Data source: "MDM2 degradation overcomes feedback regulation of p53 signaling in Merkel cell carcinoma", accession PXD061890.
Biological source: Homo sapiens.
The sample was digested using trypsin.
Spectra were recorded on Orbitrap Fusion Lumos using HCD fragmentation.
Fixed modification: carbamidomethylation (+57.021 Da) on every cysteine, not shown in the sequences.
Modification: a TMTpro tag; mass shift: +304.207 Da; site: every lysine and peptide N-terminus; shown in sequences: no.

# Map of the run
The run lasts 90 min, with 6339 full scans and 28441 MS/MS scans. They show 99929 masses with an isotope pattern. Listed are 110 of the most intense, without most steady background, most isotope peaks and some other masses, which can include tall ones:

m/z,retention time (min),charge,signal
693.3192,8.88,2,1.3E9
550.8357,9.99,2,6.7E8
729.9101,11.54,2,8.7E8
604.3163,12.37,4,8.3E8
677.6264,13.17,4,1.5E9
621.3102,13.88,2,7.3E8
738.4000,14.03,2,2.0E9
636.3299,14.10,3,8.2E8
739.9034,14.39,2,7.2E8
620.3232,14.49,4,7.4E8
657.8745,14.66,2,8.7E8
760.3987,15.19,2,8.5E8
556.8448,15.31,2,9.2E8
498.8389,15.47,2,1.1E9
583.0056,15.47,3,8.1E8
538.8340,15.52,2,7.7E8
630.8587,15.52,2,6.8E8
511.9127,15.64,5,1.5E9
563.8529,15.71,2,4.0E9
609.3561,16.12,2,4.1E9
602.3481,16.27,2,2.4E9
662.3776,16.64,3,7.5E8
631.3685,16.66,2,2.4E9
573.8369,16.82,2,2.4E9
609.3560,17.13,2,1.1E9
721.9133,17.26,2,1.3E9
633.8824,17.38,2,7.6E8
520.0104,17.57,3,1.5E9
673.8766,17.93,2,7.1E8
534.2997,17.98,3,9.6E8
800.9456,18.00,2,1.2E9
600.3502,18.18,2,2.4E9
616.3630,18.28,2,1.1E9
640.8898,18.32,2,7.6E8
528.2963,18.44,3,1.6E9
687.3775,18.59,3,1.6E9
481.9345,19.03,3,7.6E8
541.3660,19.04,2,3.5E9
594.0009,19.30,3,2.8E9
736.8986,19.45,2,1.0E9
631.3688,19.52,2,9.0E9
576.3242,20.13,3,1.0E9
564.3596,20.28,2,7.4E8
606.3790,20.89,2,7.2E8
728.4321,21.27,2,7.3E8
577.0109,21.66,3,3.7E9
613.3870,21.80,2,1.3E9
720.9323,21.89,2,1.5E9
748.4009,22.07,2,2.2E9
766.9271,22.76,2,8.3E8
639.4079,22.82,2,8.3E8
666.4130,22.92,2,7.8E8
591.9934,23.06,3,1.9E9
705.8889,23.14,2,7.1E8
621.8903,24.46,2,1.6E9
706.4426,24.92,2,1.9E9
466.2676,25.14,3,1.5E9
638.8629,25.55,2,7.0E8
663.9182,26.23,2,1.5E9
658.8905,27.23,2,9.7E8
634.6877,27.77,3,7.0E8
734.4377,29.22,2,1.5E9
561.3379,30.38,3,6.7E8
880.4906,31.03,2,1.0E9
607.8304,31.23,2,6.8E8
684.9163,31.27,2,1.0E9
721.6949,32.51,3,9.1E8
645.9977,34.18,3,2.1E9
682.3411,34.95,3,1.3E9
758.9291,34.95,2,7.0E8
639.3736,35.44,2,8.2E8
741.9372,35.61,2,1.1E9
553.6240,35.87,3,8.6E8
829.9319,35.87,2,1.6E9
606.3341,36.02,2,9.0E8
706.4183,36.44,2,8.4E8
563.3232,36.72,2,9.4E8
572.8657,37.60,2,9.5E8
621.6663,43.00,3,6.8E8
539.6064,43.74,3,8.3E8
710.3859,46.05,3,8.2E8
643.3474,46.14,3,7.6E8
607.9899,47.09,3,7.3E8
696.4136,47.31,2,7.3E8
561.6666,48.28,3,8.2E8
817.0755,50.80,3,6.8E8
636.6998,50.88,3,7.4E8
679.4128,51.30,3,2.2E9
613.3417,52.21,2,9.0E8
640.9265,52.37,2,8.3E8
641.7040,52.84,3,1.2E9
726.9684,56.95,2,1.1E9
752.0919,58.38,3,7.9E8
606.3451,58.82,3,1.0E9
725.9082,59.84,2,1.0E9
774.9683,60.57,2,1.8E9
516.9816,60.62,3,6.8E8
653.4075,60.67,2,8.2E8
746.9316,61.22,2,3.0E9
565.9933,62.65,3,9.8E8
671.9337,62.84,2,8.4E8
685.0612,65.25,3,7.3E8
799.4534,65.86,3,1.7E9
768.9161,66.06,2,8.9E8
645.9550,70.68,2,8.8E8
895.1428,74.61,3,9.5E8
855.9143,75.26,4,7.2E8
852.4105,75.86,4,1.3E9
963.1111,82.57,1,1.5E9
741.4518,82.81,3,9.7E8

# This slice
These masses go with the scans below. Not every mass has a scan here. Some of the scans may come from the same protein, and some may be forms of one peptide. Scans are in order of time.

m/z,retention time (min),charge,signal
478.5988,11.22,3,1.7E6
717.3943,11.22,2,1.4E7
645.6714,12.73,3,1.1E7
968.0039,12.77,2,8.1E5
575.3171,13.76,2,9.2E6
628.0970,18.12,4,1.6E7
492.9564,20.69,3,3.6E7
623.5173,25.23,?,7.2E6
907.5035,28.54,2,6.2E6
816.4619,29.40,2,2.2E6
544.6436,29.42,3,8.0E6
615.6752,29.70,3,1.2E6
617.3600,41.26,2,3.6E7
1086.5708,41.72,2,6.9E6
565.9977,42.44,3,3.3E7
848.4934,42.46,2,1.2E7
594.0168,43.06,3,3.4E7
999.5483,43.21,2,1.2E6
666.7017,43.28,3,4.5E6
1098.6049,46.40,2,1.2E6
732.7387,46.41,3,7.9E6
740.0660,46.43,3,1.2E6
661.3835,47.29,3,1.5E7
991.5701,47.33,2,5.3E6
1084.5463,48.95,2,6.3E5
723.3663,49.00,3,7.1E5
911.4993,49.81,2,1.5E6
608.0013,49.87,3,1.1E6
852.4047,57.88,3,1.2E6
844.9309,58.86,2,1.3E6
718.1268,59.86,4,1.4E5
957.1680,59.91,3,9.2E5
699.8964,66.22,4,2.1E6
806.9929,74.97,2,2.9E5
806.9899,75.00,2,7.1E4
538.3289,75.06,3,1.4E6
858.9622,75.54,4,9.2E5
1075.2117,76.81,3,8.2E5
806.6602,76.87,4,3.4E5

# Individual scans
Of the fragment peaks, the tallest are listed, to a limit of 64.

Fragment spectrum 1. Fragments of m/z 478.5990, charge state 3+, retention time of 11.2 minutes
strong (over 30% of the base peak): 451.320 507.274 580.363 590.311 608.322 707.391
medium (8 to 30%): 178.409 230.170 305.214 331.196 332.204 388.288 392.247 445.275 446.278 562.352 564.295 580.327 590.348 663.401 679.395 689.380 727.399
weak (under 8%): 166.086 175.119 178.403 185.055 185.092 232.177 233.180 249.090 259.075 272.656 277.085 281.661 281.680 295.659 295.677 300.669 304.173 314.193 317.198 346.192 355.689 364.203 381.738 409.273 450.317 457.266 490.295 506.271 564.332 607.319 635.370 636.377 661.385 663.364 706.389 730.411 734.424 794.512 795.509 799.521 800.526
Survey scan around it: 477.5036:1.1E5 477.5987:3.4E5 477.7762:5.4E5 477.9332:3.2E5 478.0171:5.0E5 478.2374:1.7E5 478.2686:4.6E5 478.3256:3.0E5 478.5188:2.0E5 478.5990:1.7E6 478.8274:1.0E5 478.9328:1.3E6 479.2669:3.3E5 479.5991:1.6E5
Ions assigned:
* 451.320 = y1
* 580.363 = y2
* 727.399 = y3
* 364.203 = y3(2+)
* 392.247 = b1
* 507.274 = b2
* 608.322 = b3
* 707.391 = b4
* 562.352 = y2-H2O
* 281.680 = y2-H2O(2+)
* 663.401 = y3-CH4SO
* 332.204 = y3-CH4SO(2+)
* 355.689 = y3-NH3(2+)
* 590.311 = b3-H2O
* 689.380 = b4-H2O
* 580.327 = a3
* 679.395 = a4
* 457.266 = p-CH4SO(3+)
* 249.090 = internal M(ox)E-CO
* 259.075 = internal M(ox)E-H2O
* 277.085 = internal M(ox)E
* 305.214 = intact tag
Peptide: SDTVM(ox)EK [0.99]
Source protein: Abasic site processing protein HMCES (HMCES, Q96FZ2)

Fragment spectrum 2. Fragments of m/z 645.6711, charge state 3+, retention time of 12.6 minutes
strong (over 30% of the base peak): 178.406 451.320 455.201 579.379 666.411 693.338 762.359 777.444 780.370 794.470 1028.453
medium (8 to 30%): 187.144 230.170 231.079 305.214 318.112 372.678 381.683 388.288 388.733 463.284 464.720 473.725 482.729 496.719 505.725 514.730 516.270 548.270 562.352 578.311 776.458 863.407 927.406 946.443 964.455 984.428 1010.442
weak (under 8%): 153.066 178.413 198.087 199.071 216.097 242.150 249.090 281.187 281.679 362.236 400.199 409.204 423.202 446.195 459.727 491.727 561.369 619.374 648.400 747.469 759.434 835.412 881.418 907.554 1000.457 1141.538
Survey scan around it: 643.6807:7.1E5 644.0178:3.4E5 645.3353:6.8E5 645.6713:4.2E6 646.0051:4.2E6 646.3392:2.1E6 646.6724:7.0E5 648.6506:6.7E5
Ions assigned:
* 451.320 = y1
* 579.379 = y2
* 666.411 = y3
* 794.470 = y4
* 907.554 = y5
* 362.236 = b1
* 463.284 = b2
* 578.311 = b3
* 693.338 = b4
* 780.370 = b5
* 927.406 = b6
* 1028.453 = b7
* 1141.538 = b8
* 561.369 = y2-H2O
* 562.352 = y2-NH3
* 281.679 = y2-NH3(2+)
* 648.400 = y3-H2O
* 776.458 = y4-H2O
* 777.444 = y4-NH3
* 388.733 = y4-H2O(2+)
* 762.359 = b5-H2O
* 863.407 = b6-CH4SO
* 964.455 = b7-CH4SO
* 1010.442 = b7-H2O
* 1000.457 = a7
* 198.087 = internal QS-H2O
* 216.097 = internal QS
* 231.079 = internal M(ox)T-H2O
* 242.150 = internal LQ
* 249.090 = internal M(ox)T
* 305.214 = intact tag
Peptide: GTDDSM(ox)TLQSQK [0.99]
Source protein: Histone deacetylase complex subunit SAP18 (SAP18, O00422)

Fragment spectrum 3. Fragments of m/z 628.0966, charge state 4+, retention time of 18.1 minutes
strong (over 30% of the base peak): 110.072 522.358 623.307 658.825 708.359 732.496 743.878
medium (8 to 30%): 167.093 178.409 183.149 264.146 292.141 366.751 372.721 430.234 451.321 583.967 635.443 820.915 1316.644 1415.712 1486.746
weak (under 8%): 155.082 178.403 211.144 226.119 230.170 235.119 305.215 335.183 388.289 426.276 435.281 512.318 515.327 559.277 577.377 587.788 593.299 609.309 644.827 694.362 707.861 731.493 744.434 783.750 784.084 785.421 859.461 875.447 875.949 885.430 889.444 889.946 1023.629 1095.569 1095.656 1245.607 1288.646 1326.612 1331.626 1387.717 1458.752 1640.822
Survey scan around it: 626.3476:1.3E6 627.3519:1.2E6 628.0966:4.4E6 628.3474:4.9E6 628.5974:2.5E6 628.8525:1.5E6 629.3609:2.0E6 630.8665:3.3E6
Ions assigned:
* 451.321 = y1
* 522.358 = y2
* 635.443 = y3
* 732.496 = y4
* 366.751 = y4(2+)
* 435.281 = y5(2+)
* 1023.629 = y7
* 512.318 = y7(2+)
* 744.434 = b4
* 372.721 = b4(2+)
* 859.461 = b5
* 430.234 = b5(2+)
* 559.277 = b7(2+)
* 587.788 = b8(2+)
* 1245.607 = b9
* 623.307 = b9(2+)
* 1316.644 = b10
* 658.825 = b10(2+)
* 1415.712 = b11
* 708.359 = b11(2+)
* 1486.746 = b12
* 743.878 = b12(2+)
* 1640.822 = b14
* 820.915 = b14(2+)
* 889.444 = b15(2+)
* 593.299 = b15(3+)
* 515.327 = b2-NH3
* 1288.646 = a10
* 1387.717 = a11
* 1458.752 = a12
* 155.082 = internal PG
* 183.149 = internal PL-CO
* 211.144 = internal PL
* 226.119 = internal APG
* 235.119 = internal HP
* 292.141 = internal PGH
* 110.072 = imm. H
* 305.215 = intact tag
* 889.946 = b15(2+) isotope
Peptide: ARPDDEEGAAVAPGHPLAK [0.99]
Source protein: Choline/ethanolamine transporter FLVCR1 (FLVCR1, Q9Y5Y0)

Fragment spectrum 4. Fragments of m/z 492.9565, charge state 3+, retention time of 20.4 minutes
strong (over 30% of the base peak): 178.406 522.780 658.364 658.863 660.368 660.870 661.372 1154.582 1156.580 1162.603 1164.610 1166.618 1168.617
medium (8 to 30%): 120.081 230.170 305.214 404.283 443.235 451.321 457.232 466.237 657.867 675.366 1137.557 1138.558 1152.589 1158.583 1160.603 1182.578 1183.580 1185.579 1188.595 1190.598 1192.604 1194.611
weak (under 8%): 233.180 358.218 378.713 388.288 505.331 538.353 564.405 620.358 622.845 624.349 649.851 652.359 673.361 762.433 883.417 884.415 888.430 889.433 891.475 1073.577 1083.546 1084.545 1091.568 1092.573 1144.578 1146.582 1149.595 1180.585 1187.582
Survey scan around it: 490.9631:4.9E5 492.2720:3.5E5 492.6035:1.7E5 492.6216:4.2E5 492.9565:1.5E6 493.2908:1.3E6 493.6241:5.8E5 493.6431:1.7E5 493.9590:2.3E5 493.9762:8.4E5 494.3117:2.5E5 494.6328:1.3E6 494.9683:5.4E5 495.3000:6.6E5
Ions assigned:
* 451.321 = y1
* 564.405 = y2
* 358.218 = y3(2+)
* 1073.577 = y6
* 404.283 = b1
* 505.331 = b2
* 762.433 = b4
* 305.214 = intact tag
Peptide: VTQEEIK with a sodium ion in place of a proton (+21.982 Da) (unlocalised) [0.40]
Source protein: Histone deacetylase complex subunit SAP18 (SAP18, O00422), if the peptide is right

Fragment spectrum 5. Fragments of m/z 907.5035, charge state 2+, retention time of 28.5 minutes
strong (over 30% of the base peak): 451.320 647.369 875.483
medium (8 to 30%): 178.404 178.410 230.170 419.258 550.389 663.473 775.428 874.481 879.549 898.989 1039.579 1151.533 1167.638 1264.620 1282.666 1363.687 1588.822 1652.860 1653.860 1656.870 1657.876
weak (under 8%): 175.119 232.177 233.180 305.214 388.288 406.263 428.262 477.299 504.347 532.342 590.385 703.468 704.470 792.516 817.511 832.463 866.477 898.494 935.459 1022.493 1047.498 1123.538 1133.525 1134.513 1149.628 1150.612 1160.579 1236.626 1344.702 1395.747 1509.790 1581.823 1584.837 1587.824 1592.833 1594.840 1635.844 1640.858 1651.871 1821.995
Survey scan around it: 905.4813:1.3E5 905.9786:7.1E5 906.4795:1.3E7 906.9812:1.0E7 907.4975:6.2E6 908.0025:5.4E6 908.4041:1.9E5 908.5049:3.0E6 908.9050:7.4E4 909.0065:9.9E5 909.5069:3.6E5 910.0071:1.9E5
Ions assigned:
* 451.320 = y1
* 550.389 = y2
* 663.473 = y3
* 792.516 = y4
* 879.549 = y5
* 1039.579 = y6
* 1167.638 = y7
* 1282.666 = y8
* 1395.747 = y9
* 419.258 = b1
* 532.342 = b2
* 647.369 = b3
* 775.428 = b4
* 935.459 = b5
* 1022.493 = b6
* 1151.533 = b7
* 1264.620 = b8
* 1363.687 = b9
* 1149.628 = y7-H2O
* 1150.612 = y7-NH3
* 1133.525 = b7-H2O
* 1134.513 = b7-NH3
* 504.347 = a2
* 1123.538 = a7
* 1236.626 = a8
* 898.494 = p-H2O(2+)
* 898.989 = p-NH3(2+)
* 305.214 = intact tag
Peptide: NIDQCSEIVK [0.99]
Source protein: DNA repair protein RAD50 (RAD50, Q92878)

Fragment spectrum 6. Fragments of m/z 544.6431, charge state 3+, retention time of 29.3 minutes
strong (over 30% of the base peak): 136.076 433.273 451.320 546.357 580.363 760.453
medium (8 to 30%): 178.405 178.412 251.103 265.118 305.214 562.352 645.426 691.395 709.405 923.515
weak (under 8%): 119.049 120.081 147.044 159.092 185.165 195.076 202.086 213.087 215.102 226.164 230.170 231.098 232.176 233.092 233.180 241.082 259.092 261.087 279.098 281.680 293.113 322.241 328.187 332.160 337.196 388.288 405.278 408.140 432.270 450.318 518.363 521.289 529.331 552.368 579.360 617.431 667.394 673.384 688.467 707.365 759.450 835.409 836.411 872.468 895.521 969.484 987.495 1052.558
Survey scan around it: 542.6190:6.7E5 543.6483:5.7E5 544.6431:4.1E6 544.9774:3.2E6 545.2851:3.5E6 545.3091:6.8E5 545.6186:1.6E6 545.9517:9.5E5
Ions assigned:
* 451.320 = y1
* 226.164 = y1(2+)
* 580.363 = y2
* 709.405 = y3
* 872.468 = y4
* 987.495 = y5
* 433.273 = b1
* 546.357 = b2
* 645.426 = b3
* 760.453 = b4
* 923.515 = b5
* 1052.558 = b6
* 562.352 = y2-H2O
* 281.680 = y2-H2O(2+)
* 691.395 = y3-H2O
* 969.484 = y5-H2O
* 529.331 = b2-NH3
* 405.278 = a1
* 518.363 = a2
* 617.431 = a3
* 895.521 = a5
* 215.102 = internal VD
* 231.098 = internal EE-CO
* 241.082 = internal EE-H2O
* 251.103 = internal DY-CO
* 259.092 = internal EE
* 265.118 = internal YE-CO
* 279.098 = internal DY
* 293.113 = internal YE
* 328.187 = internal LVD
* 408.140 = internal DYE
* 136.076 = imm. Y
* 305.214 = intact tag
Peptide: QLVDYEEK [0.99]
Source protein: Vacuolar protein sorting-associated protein 53 homolog (VPS53, Q5VIR6)

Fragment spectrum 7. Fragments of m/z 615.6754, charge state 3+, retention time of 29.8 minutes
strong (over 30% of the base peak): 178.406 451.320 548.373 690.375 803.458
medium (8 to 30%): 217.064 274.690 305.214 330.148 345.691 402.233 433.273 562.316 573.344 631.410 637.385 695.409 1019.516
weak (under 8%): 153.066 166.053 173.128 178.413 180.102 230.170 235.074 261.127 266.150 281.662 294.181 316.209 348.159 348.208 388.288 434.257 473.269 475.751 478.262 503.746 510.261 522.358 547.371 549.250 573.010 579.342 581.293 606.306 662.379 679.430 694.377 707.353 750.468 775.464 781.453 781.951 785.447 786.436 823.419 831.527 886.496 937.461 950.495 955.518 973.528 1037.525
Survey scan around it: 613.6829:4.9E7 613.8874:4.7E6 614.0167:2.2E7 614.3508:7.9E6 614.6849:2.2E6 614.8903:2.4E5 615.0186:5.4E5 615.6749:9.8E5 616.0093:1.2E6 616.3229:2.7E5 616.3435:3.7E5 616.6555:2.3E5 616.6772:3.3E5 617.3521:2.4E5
Ions assigned:
* 451.320 = y1
* 548.373 = y2
* 274.690 = y2(2+)
* 695.409 = y3
* 348.208 = y3(2+)
* 433.273 = b1
* 562.316 = b2
* 690.375 = b3
* 803.458 = b4
* 950.495 = b5
* 1037.525 = b6
* 631.410 = y3-CH4SO
* 316.209 = y3-CH4SO(2+)
* 831.527 = y5-CH4SO
* 785.447 = b4-H2O
* 786.436 = b4-NH3
* 886.496 = b5-CH4SO
* 973.528 = b6-CH4SO
* 1019.516 = b6-H2O
* 662.379 = a3
* 775.464 = a4
* 217.064 = internal M(ox)S-H2O
* 235.074 = internal M(ox)S
* 261.127 = internal LM(ox)
* 330.148 = internal LM(ox)S-H2O
* 348.159 = internal LM(ox)S
* 305.214 = intact tag
Peptide: QEQLM(ox)SLM(ox)PK [0.99]
Source protein: Transmembrane protein 59 (TMEM59, Q9BXS4)

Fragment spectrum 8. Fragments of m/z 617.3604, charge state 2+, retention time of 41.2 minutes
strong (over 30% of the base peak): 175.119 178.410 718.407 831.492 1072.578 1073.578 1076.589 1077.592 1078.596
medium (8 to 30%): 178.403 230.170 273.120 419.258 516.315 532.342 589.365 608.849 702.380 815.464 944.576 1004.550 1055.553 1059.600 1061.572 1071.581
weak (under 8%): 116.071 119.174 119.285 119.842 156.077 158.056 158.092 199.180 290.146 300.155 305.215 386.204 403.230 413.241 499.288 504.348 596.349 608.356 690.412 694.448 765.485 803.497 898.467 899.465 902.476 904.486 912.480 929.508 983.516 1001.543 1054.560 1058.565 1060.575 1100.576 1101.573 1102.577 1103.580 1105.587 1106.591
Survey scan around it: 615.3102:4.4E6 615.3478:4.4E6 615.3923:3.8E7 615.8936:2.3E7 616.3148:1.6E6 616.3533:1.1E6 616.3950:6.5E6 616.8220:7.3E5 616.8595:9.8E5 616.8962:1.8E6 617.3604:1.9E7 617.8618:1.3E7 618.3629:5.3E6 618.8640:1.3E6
Ions assigned:
* 175.119 = y1
* 290.146 = y2
* 403.230 = y3
* 516.315 = y4
* 702.380 = y6
* 815.464 = y7
* 419.258 = b1
* 532.342 = b2
* 589.365 = b3
* 718.407 = b4
* 831.492 = b5
* 944.576 = b6
* 1059.600 = b7
* 158.092 = y1-NH3
* 273.120 = y2-NH3
* 386.204 = y3-NH3
* 499.288 = y4-NH3
* 504.348 = a2
* 690.412 = a4
* 803.497 = a5
* 608.356 = p-H2O(2+)
* 608.849 = p-NH3(2+)
* 300.155 = internal LGE
* 413.241 = internal LGEL
* 305.215 = intact tag
Peptide: NLGELIDR [0.99]
Source protein: Vacuolar protein sorting-associated protein 53 homolog (VPS53, Q5VIR6)

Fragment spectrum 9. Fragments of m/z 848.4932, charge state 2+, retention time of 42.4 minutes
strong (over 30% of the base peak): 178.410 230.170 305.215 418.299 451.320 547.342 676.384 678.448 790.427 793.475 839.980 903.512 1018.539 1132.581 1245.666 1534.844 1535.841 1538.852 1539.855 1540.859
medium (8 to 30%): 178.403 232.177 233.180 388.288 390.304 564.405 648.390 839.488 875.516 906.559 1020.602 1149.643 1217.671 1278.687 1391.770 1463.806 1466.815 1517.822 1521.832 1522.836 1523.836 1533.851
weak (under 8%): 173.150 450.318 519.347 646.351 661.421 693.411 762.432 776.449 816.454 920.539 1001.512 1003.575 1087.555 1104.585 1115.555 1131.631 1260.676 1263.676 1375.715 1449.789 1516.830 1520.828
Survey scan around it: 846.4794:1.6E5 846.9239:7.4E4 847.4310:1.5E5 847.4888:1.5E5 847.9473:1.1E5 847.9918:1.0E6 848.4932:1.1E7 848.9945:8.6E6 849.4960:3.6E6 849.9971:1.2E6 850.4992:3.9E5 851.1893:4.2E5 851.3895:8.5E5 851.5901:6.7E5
Ions assigned:
* 451.320 = y1
* 564.405 = y2
* 678.448 = y3
* 793.475 = y4
* 906.559 = y5
* 1020.602 = y6
* 1149.643 = y7
* 1278.687 = y8
* 418.299 = b1
* 547.342 = b2
* 676.384 = b3
* 790.427 = b4
* 903.512 = b5
* 1018.539 = b6
* 1132.581 = b7
* 1245.666 = b8
* 661.421 = y3-NH3
* 776.449 = y4-NH3
* 1003.575 = y6-NH3
* 1131.631 = y7-H2O
* 1260.676 = y8-H2O
* 1001.512 = b6-NH3
* 1115.555 = b7-NH3
* 390.304 = a1
* 519.347 = a2
* 648.390 = a3
* 762.432 = a4
* 875.516 = a5
* 1104.585 = a7
* 1217.671 = a8
* 839.488 = p-H2O(2+)
* 839.980 = p-NH3(2+)
* 305.215 = intact tag
Peptide: LEENIDNIK [0.99]
Source protein: DNA repair protein RAD50 (RAD50, Q92878)

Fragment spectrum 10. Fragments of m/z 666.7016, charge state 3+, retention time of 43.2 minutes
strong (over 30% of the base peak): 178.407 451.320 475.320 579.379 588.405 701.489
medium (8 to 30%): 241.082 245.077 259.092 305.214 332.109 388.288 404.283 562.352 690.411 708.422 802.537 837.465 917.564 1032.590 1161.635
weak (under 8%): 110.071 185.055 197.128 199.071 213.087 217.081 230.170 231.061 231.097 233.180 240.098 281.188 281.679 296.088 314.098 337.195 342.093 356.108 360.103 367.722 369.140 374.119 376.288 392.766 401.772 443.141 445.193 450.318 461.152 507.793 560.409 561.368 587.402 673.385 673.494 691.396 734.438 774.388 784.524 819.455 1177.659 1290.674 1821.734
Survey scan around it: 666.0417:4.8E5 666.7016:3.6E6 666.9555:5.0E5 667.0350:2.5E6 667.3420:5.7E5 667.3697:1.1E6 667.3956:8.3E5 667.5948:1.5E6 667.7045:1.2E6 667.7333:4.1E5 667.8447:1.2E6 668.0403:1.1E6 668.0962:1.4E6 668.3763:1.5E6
Ions assigned:
* 451.320 = y1
* 579.379 = y2
* 708.422 = y3
* 837.465 = y4
* 404.283 = b1
* 475.320 = b2
* 588.405 = b3
* 701.489 = b4
* 802.537 = b5
* 917.564 = b6
* 1032.590 = b7
* 1161.635 = b8
* 1290.674 = b9
* 561.368 = y2-H2O
* 562.352 = y2-NH3
* 281.679 = y2-NH3(2+)
* 690.411 = y3-H2O
* 691.396 = y3-NH3
* 819.455 = y4-H2O
* 784.524 = b5-H2O
* 376.288 = a1
* 560.409 = a3
* 673.494 = a4
* 199.071 = internal TD-H2O
* 217.081 = internal TD
* 231.061 = internal DD
* 231.097 = internal EE-CO
* 241.082 = internal EE-H2O
* 245.077 = internal DE
* 259.092 = internal EE
* 314.098 = internal TDD-H2O
* 332.109 = internal TDD
* 342.093 = internal DDE-H2O
* 356.108 = internal DEE-H2O
* 360.103 = internal DDE
* 374.119 = internal DEE
* 445.193 = internal LTDD
* 461.152 = internal TDDE
* 305.214 = intact tag
Peptide: VAILTDDEEEQK [0.99]
Source protein: Major facilitator superfamily domain-containing protein 6 (MFSD6, Q6ZSS7)

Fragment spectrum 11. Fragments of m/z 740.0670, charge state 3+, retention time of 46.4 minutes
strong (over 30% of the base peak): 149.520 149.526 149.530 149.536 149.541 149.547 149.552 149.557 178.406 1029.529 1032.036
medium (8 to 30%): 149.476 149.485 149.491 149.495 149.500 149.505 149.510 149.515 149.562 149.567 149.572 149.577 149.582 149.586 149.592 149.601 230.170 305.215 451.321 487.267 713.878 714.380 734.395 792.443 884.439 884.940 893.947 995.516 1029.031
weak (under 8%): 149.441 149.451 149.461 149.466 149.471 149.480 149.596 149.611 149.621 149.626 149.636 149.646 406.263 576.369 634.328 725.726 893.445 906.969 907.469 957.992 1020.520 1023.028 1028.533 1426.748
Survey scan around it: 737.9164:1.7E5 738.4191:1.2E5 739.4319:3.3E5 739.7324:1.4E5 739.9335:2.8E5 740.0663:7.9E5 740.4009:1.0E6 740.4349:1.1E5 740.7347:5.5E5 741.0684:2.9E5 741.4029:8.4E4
Ions assigned: no ion series assigned
Peptide: no reliable match

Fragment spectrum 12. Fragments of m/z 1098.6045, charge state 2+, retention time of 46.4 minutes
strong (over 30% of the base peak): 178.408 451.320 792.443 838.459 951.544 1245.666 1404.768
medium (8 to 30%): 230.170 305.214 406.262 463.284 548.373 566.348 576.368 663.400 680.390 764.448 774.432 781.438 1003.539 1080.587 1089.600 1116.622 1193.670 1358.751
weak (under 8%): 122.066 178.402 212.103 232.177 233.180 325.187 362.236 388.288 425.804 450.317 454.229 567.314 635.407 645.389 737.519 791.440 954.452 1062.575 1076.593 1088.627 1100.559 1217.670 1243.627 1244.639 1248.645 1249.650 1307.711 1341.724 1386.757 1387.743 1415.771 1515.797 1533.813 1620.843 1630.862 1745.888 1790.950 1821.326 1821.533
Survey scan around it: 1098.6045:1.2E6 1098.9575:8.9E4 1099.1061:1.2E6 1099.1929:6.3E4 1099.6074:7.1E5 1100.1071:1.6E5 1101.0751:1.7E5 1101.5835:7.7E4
Ions assigned:
* 451.320 = y1
* 566.348 = y2
* 680.390 = y3
* 781.438 = y4
* 838.459 = y5
* 951.544 = y6
* 1080.587 = y7
* 1193.670 = y8
* 1307.711 = y9
* 1404.768 = y10
* 1533.813 = y11
* 1620.843 = y12
* 1790.950 = y14
* 406.262 = b1
* 463.284 = b2
* 576.368 = b3
* 663.400 = b4
* 792.443 = b5
* 1003.539 = b7
* 1116.622 = b8
* 1245.666 = b9
* 1358.751 = b10
* 1415.771 = b11
* 1630.862 = b13
* 1745.888 = b14
* 1062.575 = y7-H2O
* 1386.757 = y10-H2O
* 1387.743 = y10-NH3
* 1515.797 = y11-H2O
* 645.389 = b4-H2O
* 774.432 = b5-H2O
* 1341.724 = b10-NH3
* 548.373 = a3
* 635.407 = a4
* 764.448 = a5
* 1088.627 = a8
* 1217.670 = a9
* 1089.600 = p-H2O(2+)
* 212.103 = internal PN
* 325.187 = internal PNL
* 454.229 = internal EPNL
* 567.314 = internal PNLEI
* 305.214 = intact tag
Peptide: TGLSEPNLEIGTNDK [0.99]
Source protein: NEDD4-binding protein 2 (N4BP2, Q86UW6)

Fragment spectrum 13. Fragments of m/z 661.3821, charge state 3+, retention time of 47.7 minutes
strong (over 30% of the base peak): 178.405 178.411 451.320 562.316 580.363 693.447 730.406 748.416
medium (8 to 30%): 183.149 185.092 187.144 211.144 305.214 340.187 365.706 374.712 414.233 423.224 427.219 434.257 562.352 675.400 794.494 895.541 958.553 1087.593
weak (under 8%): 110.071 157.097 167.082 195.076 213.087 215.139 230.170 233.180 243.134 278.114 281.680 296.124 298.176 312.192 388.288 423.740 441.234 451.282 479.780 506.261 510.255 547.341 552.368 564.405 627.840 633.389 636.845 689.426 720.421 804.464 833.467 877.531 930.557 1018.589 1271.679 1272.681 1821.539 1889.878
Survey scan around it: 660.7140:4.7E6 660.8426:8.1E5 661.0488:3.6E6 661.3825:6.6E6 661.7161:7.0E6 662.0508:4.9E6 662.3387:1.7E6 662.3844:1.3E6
Ions assigned:
* 451.320 = y1
* 580.363 = y2
* 693.447 = y3
* 794.494 = y4
* 895.541 = y5
* 434.257 = b1
* 562.316 = b2
* 748.416 = b4
* 958.553 = b6
* 1087.593 = b7
* 562.352 = y2-H2O
* 281.680 = y2-H2O(2+)
* 877.531 = y5-H2O
* 730.406 = b4-H2O
* 1271.679 = b9-H2O
* 633.389 = a3
* 720.421 = a4
* 930.557 = a6
* 157.097 = internal SP-CO
* 167.082 = internal SP-H2O
* 183.149 = internal PL-CO
* 185.092 = internal SP
* 187.144 = internal TL-CO
* 211.144 = internal PL
* 215.139 = internal TL
* 243.134 = internal LE
* 298.176 = internal SPL
* 340.187 = internal PLE
* 427.219 = internal SPLE
* 441.234 = internal PLET
* 305.214 = intact tag
* 1272.681 = b9-H2O isotope
Peptide: EQVSPLETTLEK [0.99]
Source protein: DNA repair protein RAD50 (RAD50, Q92878)

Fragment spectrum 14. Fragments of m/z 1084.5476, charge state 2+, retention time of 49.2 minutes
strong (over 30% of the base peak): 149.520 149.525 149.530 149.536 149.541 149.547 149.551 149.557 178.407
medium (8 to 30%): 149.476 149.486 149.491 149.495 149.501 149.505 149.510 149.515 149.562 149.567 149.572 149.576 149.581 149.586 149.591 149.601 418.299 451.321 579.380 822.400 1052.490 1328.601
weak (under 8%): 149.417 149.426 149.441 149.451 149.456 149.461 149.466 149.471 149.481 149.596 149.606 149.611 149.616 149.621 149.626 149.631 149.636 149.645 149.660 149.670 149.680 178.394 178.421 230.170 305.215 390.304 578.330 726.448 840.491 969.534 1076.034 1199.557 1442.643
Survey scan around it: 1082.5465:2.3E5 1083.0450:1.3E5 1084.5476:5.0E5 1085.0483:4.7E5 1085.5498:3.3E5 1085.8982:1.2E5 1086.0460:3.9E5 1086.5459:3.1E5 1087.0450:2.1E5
Ions assigned:
* 451.321 = y1
* 579.380 = y2
* 726.448 = y3
* 840.491 = y4
* 969.534 = y5
* 418.299 = b1
* 578.330 = b2
* 822.400 = b4
* 1052.490 = b6
* 1199.557 = b7
* 1328.601 = b8
* 1442.643 = b9
* 390.304 = a1
* 1076.034 = p-NH3(2+)
* 305.215 = intact tag
Peptide: LCEDTEFENFQK [0.90]
Source protein: NEDD4-binding protein 2 (N4BP2, Q86UW6)

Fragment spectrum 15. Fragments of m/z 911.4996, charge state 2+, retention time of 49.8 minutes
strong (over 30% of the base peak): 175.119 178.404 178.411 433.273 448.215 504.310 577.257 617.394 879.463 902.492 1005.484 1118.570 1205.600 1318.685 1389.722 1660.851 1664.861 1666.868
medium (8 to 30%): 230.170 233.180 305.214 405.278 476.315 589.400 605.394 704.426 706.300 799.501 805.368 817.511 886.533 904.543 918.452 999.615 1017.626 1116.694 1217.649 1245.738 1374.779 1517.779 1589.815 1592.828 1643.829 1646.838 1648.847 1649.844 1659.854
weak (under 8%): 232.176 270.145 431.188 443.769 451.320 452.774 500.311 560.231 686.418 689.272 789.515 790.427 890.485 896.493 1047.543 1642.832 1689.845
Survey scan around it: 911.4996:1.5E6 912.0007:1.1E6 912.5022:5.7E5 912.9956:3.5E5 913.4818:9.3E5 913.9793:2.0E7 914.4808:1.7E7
Ions assigned:
* 175.119 = y1
* 448.215 = y4
* 577.257 = y5
* 706.300 = y6
* 805.368 = y7
* 918.452 = y8
* 1005.484 = y9
* 1118.570 = y10
* 1205.600 = y11
* 1318.685 = y12
* 1389.722 = y13
* 433.273 = b1
* 504.310 = b2
* 617.394 = b3
* 704.426 = b4
* 817.511 = b5
* 904.543 = b6
* 1017.626 = b7
* 1116.694 = b8
* 1245.738 = b9
* 1374.779 = b10
* 431.188 = y4-NH3
* 560.231 = y5-NH3
* 689.272 = y6-NH3
* 686.418 = b4-H2O
* 799.501 = b5-H2O
* 886.533 = b6-H2O
* 999.615 = b7-H2O
* 405.278 = a1
* 476.315 = a2
* 589.400 = a3
* 789.515 = a5
* 902.492 = p-H2O(2+)
* 305.214 = intact tag
Peptide: QAISLSLVEEGSER [0.99]
Source protein: Tight junction-associated protein 1 (TJAP1, Q5JTD0)

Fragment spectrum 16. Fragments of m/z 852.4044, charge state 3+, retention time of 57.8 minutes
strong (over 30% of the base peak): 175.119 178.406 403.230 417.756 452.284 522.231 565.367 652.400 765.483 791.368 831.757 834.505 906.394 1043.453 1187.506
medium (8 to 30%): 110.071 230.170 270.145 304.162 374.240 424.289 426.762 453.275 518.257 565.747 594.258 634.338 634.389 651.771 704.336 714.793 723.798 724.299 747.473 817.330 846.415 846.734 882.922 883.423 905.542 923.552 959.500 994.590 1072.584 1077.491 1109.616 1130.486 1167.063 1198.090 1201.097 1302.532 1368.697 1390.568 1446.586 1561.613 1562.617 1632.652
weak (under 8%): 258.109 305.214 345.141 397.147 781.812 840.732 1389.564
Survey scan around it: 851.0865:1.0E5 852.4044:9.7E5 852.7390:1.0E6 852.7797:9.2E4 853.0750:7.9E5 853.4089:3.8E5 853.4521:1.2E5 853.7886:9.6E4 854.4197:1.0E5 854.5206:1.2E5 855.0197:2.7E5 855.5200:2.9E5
Ions assigned:
* 175.119 = y1
* 304.162 = y2
* 403.230 = y3
* 518.257 = y4
* 704.336 = y5
* 791.368 = y6
* 906.394 = y7
* 1043.453 = y8
* 522.231 = y8(2+)
* 1130.486 = y9
* 565.747 = y9(2+)
* 1187.506 = y10
* 594.258 = y10(2+)
* 1302.532 = y11
* 651.771 = y11(2+)
* 1389.564 = y12
* 1446.586 = y13
* 723.798 = y13(2+)
* 1561.613 = y14
* 1632.652 = y15
* 452.284 = b1
* 565.367 = b2
* 652.400 = b3
* 765.483 = b4
* 923.552 = b6
* 994.590 = b7
* 1109.616 = b8
* 1368.697 = b11
* 882.922 = b15(2+)
* 714.793 = y13-H2O(2+)
* 634.389 = b3-H2O
* 747.473 = b4-H2O
* 834.505 = b5-H2O
* 905.542 = b6-H2O
* 424.289 = a1
* 846.734 = p-NH3(3+)
* 258.109 = internal AAD
* 345.141 = internal SAAD
* 397.147 = internal DGSH
* 110.071 = imm. H
* 305.214 = intact tag
* 724.299 = y13(2+) isotope
* 883.423 = b15(2+) isotope
* 1390.568 = y12 isotope
* 1562.617 = y14 isotope
Peptide: FLSLSAADGSDGSHDSWDVER [0.99]
Source protein: Lysine-specific demethylase 3A (KDM3A, Q9Y4C1)

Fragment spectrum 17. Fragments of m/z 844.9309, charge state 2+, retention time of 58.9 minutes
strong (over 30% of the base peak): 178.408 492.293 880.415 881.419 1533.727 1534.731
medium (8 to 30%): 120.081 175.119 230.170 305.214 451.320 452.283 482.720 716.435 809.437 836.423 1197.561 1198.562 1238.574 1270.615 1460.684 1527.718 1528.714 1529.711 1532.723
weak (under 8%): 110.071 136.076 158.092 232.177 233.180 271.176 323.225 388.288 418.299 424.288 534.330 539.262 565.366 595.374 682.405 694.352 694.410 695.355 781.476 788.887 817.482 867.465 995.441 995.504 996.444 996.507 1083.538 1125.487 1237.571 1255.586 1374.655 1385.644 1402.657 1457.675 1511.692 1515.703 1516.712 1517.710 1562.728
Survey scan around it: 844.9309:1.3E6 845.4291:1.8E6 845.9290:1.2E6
Ions assigned:
* 175.119 = y1
* 492.293 = y4
* 694.352 = y6
* 880.415 = y8
* 995.441 = y9
* 1237.571 = y11
* 452.283 = b1
* 565.366 = b2
* 694.410 = b3
* 809.437 = b4
* 995.504 = b6
* 1197.561 = b8
* 158.092 = y1-NH3
* 271.176 = y2-NH3
* 424.288 = a1
* 120.081 = imm. F
* 305.214 = intact tag
* 996.507 = b6 isotope
* 1198.562 = b8 isotope
Peptide: FLEDGESDGFLR [0.99]
Source protein: Transmembrane protein 59 (TMEM59, Q9BXS4)

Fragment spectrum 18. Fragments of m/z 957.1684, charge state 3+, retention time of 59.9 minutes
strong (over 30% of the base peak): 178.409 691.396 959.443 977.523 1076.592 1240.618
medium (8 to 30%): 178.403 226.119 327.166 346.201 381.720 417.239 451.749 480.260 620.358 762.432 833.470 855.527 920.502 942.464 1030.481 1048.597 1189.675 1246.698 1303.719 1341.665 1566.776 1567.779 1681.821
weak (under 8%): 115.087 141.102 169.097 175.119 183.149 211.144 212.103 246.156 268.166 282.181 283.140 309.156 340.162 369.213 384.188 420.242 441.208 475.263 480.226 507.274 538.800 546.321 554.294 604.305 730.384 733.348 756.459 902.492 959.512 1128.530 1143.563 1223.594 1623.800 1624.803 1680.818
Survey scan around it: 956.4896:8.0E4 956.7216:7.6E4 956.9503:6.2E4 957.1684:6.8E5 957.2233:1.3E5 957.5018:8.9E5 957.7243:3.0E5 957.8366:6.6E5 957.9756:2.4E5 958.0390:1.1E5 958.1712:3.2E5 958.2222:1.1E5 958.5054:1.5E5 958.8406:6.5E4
Ions assigned:
* 175.119 = y1
* 246.156 = y2
* 475.263 = y4
* 604.305 = y5
* 733.348 = y6
* 959.443 = y8
* 480.226 = y8(2+)
* 1030.481 = y9
* 1143.563 = y10
* 1240.618 = y11
* 1341.665 = y12
* 1566.776 = y14
* 1623.800 = y15
* 1680.818 = y16
* 420.242 = b1
* 507.274 = b2
* 620.358 = b3
* 691.396 = b4
* 762.432 = b5
* 833.470 = b6
* 920.502 = b7
* 977.523 = b8
* 1076.592 = b9
* 1189.675 = b10
* 1246.698 = b11
* 1303.719 = b12
* 1223.594 = y11-NH3
* 902.492 = b7-H2O
* 959.512 = b8-H2O
* 1048.597 = a9
* 141.102 = internal AP-CO
* 169.097 = internal AP
* 183.149 = internal PL-CO
* 211.144 = internal PL
* 212.103 = internal GGP
* 226.119 = internal PQ
* 282.181 = internal PLA
* 283.140 = internal GPQ
* 309.156 = internal PQT-H2O
* 327.166 = internal PQT
* 340.162 = internal GGPQ
* 384.188 = internal GPQT
* 1567.779 = y14 isotope
* 1624.803 = y15 isotope
* 1681.821 = y16 isotope
Peptide: DSLAAASGVLGGPQTPLAPEEETQAR [0.99]
Source protein: Choline/ethanolamine transporter FLVCR1 (FLVCR1, Q9Y5Y0)

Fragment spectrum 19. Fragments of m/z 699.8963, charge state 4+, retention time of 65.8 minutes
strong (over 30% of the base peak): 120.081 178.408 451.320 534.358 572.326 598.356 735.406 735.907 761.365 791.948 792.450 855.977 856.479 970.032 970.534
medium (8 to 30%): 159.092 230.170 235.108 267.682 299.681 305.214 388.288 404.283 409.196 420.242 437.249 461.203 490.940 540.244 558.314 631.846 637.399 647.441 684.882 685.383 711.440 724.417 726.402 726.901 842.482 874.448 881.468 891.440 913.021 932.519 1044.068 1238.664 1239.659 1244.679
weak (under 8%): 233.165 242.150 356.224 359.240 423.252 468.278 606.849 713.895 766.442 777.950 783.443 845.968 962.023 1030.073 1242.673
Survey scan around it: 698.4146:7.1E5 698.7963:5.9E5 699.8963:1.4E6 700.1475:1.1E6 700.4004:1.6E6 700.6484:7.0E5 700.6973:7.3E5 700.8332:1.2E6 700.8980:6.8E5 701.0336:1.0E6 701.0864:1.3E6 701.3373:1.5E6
Ions assigned:
* 451.320 = y1
* 598.356 = y2
* 299.681 = y2(2+)
* 711.440 = y3
* 356.224 = y3(2+)
* 404.283 = b1
* 572.326 = b7(2+)
* 684.882 = b9(2+)
* 735.406 = b10(2+)
* 791.948 = b11(2+)
* 855.977 = b12(2+)
* 970.032 = b14(2+)
* 534.358 = y2-CH4SO
* 267.682 = y2-CH4SO(2+)
* 647.441 = y3-CH4SO
* 726.402 = b10-H2O(2+)
* 120.081 = imm. F
* 305.214 = intact tag
* 685.383 = b9(2+) isotope
* 726.901 = b10-H2O(2+) isotope
* 735.907 = b10(2+) isotope
* 792.450 = b11(2+) isotope
* 856.479 = b12(2+) isotope
Peptide: VQTERPQPQTLQLDFLM(ox)K [0.99]
Source protein: Dynactin subunit 6 (DCTN6, O00399)

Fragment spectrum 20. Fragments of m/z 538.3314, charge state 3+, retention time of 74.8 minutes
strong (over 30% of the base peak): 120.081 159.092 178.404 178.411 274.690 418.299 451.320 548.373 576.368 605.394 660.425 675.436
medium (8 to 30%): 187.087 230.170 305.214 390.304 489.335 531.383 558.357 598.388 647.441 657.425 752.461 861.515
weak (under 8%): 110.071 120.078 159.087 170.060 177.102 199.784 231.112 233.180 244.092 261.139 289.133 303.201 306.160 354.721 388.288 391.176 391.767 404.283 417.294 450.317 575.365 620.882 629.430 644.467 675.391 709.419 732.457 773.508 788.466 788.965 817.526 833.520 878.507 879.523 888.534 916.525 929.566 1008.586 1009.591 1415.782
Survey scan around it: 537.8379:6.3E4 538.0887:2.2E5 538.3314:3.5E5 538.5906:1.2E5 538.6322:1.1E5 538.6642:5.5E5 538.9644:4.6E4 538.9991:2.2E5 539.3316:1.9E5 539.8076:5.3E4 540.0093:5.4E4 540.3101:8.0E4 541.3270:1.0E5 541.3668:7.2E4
Ions assigned:
* 451.320 = y1
* 548.373 = y2
* 274.690 = y2(2+)
* 605.394 = y3
* 303.201 = y3(2+)
* 752.461 = y4
* 418.299 = b1
* 489.335 = b2
* 576.368 = b3
* 675.436 = b4
* 861.515 = b5
* 1008.586 = b6
* 558.357 = b3-H2O
* 657.425 = b4-H2O
* 390.304 = a1
* 647.441 = a4
* 833.520 = a5
* 391.176 = internal WFG
* 120.081 = imm. F
* 159.092 = imm. W
* 305.214 = intact tag
* 1009.591 = b6 isotope
Peptide: IASVWFGPK [0.99]
Source protein: Choline/ethanolamine transporter FLVCR1 (FLVCR1, Q9Y5Y0)

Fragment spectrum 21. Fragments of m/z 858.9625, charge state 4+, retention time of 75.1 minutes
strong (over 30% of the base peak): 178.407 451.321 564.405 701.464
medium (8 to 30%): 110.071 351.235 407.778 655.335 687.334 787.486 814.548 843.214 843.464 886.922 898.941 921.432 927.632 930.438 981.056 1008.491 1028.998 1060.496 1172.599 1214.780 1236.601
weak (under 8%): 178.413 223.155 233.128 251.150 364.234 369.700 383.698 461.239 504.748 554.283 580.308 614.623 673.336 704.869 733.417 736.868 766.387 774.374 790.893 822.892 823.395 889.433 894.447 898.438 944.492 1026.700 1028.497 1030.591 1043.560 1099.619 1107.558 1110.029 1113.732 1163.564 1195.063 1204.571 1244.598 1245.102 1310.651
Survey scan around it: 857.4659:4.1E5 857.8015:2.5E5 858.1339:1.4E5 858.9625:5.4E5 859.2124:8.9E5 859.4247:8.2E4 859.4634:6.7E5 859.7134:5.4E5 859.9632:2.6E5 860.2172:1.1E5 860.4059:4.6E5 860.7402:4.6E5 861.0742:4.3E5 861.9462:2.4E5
Ions assigned:
* 451.321 = y1
* 564.405 = y2
* 701.464 = y3
* 351.235 = y3(2+)
* 814.548 = y4
* 407.778 = y4(2+)
* 927.632 = y5
* 1026.700 = y6
* 1113.732 = y7
* 1214.780 = y8
* 787.486 = y11(2+)
* 981.056 = y15(2+)
* 1030.591 = y16(2+)
* 580.308 = b2
* 766.387 = b3
* 894.447 = b4
* 1008.491 = b5
* 1107.558 = b6
* 1236.601 = b7
* 687.334 = b8(2+)
* 736.868 = b9(2+)
* 822.892 = b11(2+)
* 886.922 = b12(2+)
* 930.438 = b13(2+)
* 1060.496 = b15(2+)
* 1110.029 = b16(2+)
* 944.492 = b5-CH4SO
* 1043.560 = b6-CH4SO
* 1172.599 = b7-CH4SO
* 921.432 = b13-H2O(2+)
* 1195.063 = b18-H2O(2+)
* 1244.598 = b19-H2O(2+)
* 1245.102 = b19-NH3(2+)
* 223.155 = internal LH-CO
* 251.150 = internal LH
* 364.234 = internal ILH
* 461.239 = internal PYVT
* 110.071 = imm. H
* 823.395 = b11(2+) isotope
Peptide: M(ox)QWQNVEHVGDQSPYVTSVILHIK [0.99]
Source protein: Vacuolar protein sorting-associated protein 53 homolog (VPS53, Q5VIR6)

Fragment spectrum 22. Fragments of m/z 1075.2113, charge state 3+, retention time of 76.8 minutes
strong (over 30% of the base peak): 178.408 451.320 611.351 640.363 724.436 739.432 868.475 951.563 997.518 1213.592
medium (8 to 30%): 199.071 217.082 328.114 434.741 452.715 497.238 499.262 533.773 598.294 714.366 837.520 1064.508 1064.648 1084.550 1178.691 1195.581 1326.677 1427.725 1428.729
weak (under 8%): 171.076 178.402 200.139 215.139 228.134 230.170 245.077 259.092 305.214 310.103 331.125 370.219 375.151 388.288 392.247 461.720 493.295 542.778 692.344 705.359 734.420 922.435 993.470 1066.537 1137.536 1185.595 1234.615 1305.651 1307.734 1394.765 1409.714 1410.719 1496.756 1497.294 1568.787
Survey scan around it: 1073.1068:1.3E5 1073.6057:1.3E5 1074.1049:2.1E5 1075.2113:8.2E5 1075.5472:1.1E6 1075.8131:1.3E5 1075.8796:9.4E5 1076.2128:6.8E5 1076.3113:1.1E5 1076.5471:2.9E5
Ions assigned:
* 451.320 = y1
* 611.351 = y2
* 724.436 = y3
* 837.520 = y4
* 951.563 = y5
* 1064.648 = y6
* 1178.691 = y7
* 1307.734 = y8
* 1394.765 = y9
* 392.247 = b1
* 493.295 = b2
* 640.363 = b3
* 739.432 = b4
* 868.475 = b5
* 997.518 = b6
* 1084.550 = b7
* 1213.592 = b8
* 1326.677 = b9
* 1427.725 = b10
* 1066.537 = b7-H2O
* 1195.581 = b8-H2O
* 1409.714 = b10-H2O
* 1496.756 = b11-H2O
* 1185.595 = a8
* 199.071 = internal ES-H2O
* 200.139 = internal NL-CO
* 215.139 = internal LT
* 217.082 = internal ES
* 228.134 = internal NL
* 245.077 = internal DE
* 259.092 = internal EE
* 331.125 = internal SEN
* 375.151 = internal TSAD
* 305.214 = intact tag
* 1410.719 = b10-H2O isotope
* 1428.729 = b10 isotope
Peptide: STFVEESELTSADESENLNILCK [0.99]
Source protein: NEDD4-binding protein 2 (N4BP2, Q86UW6)

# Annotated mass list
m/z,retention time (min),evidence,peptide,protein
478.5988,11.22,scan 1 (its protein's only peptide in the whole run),SDTVM(ox)EK,HMCES (rests on one peptide)
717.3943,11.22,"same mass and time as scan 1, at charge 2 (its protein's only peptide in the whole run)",SDTVM(ox)EK,HMCES (rests on one peptide)
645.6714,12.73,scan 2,GTDDSM(ox)TLQSQK,SAP18
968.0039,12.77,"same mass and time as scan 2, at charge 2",GTDDSM(ox)TLQSQK,SAP18
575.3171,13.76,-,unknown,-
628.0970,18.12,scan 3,ARPDDEEGAAVAPGHPLAK,FLVCR1
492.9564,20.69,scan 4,VTQEEIK + a sodium ion in place of a proton (+21.982 Da) (site open) (only a guess),"SAP18, if the peptide is right"
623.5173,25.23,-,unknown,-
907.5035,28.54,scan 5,NIDQCSEIVK,RAD50
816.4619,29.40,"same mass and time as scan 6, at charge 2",QLVDYEEK,VPS53
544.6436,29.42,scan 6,QLVDYEEK,VPS53
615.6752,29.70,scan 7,QEQLM(ox)SLM(ox)PK,TMEM59
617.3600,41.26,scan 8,NLGELIDR,VPS53
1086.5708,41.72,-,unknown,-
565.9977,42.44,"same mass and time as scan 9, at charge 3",LEENIDNIK,RAD50
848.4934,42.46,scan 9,LEENIDNIK,RAD50
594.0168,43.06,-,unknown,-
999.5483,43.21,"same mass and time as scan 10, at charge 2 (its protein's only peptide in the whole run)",VAILTDDEEEQK,MFSD6 (rests on one peptide)
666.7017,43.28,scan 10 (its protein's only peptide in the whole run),VAILTDDEEEQK,MFSD6 (rests on one peptide)
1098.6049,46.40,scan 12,TGLSEPNLEIGTNDK,N4BP2
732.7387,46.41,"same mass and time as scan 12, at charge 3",TGLSEPNLEIGTNDK,N4BP2
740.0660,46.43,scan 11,unknown,-
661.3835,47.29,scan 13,EQVSPLETTLEK,RAD50
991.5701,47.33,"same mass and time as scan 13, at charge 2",EQVSPLETTLEK,RAD50
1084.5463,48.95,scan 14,LCEDTEFENFQK,N4BP2
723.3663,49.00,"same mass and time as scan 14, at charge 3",LCEDTEFENFQK,N4BP2
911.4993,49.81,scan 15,QAISLSLVEEGSER,TJAP1
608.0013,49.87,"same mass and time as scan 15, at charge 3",QAISLSLVEEGSER,TJAP1
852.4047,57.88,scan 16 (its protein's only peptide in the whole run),FLSLSAADGSDGSHDSWDVER,KDM3A (rests on one peptide)
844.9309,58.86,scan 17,FLEDGESDGFLR,TMEM59
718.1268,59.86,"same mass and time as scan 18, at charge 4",DSLAAASGVLGGPQTPLAPEEETQAR,FLVCR1
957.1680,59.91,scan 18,DSLAAASGVLGGPQTPLAPEEETQAR,FLVCR1
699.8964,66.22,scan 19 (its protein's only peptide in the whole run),VQTERPQPQTLQLDFLM(ox)K,DCTN6 (rests on one peptide)
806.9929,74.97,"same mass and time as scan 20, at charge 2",IASVWFGPK,FLVCR1
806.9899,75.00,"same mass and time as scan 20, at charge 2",IASVWFGPK,FLVCR1
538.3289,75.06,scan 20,IASVWFGPK,FLVCR1
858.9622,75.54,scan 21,M(ox)QWQNVEHVGDQSPYVTSVILHIK,VPS53
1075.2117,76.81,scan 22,STFVEESELTSADESENLNILCK,N4BP2
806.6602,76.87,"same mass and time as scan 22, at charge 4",STFVEESELTSADESENLNILCK,N4BP2

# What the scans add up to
- Scans 3, 18 and 20: 3 peptides of Choline/ethanolamine transporter FLVCR1 (FLVCR1, Q9Y5Y0). These scans cover residues 2-20, 55-80 and 224-232 of its 555 residues.
- Scans 5, 9 and 13: 3 peptides of DNA repair protein RAD50 (RAD50, Q92878). These scans cover residues 910-921, 1060-1068 and 1292-1301 of its 1312 residues.
- Scans 6, 8 and 21: 3 peptides of Vacuolar protein sorting-associated protein 53 homolog (VPS53, Q5VIR6). These scans cover residues 294-301, 439-446 and 623-646 of its 832 residues.
- Scans 7 and 17: 2 peptides of Transmembrane protein 59 (TMEM59, Q9BXS4). These scans cover residues 128-137 and 221-232 of its 323 residues.
- Scans 12, 14 and 22: 3 peptides of NEDD4-binding protein 2 (N4BP2, Q86UW6). These scans cover residues 903-917, 1075-1097 and 1132-1143 of its 1770 residues.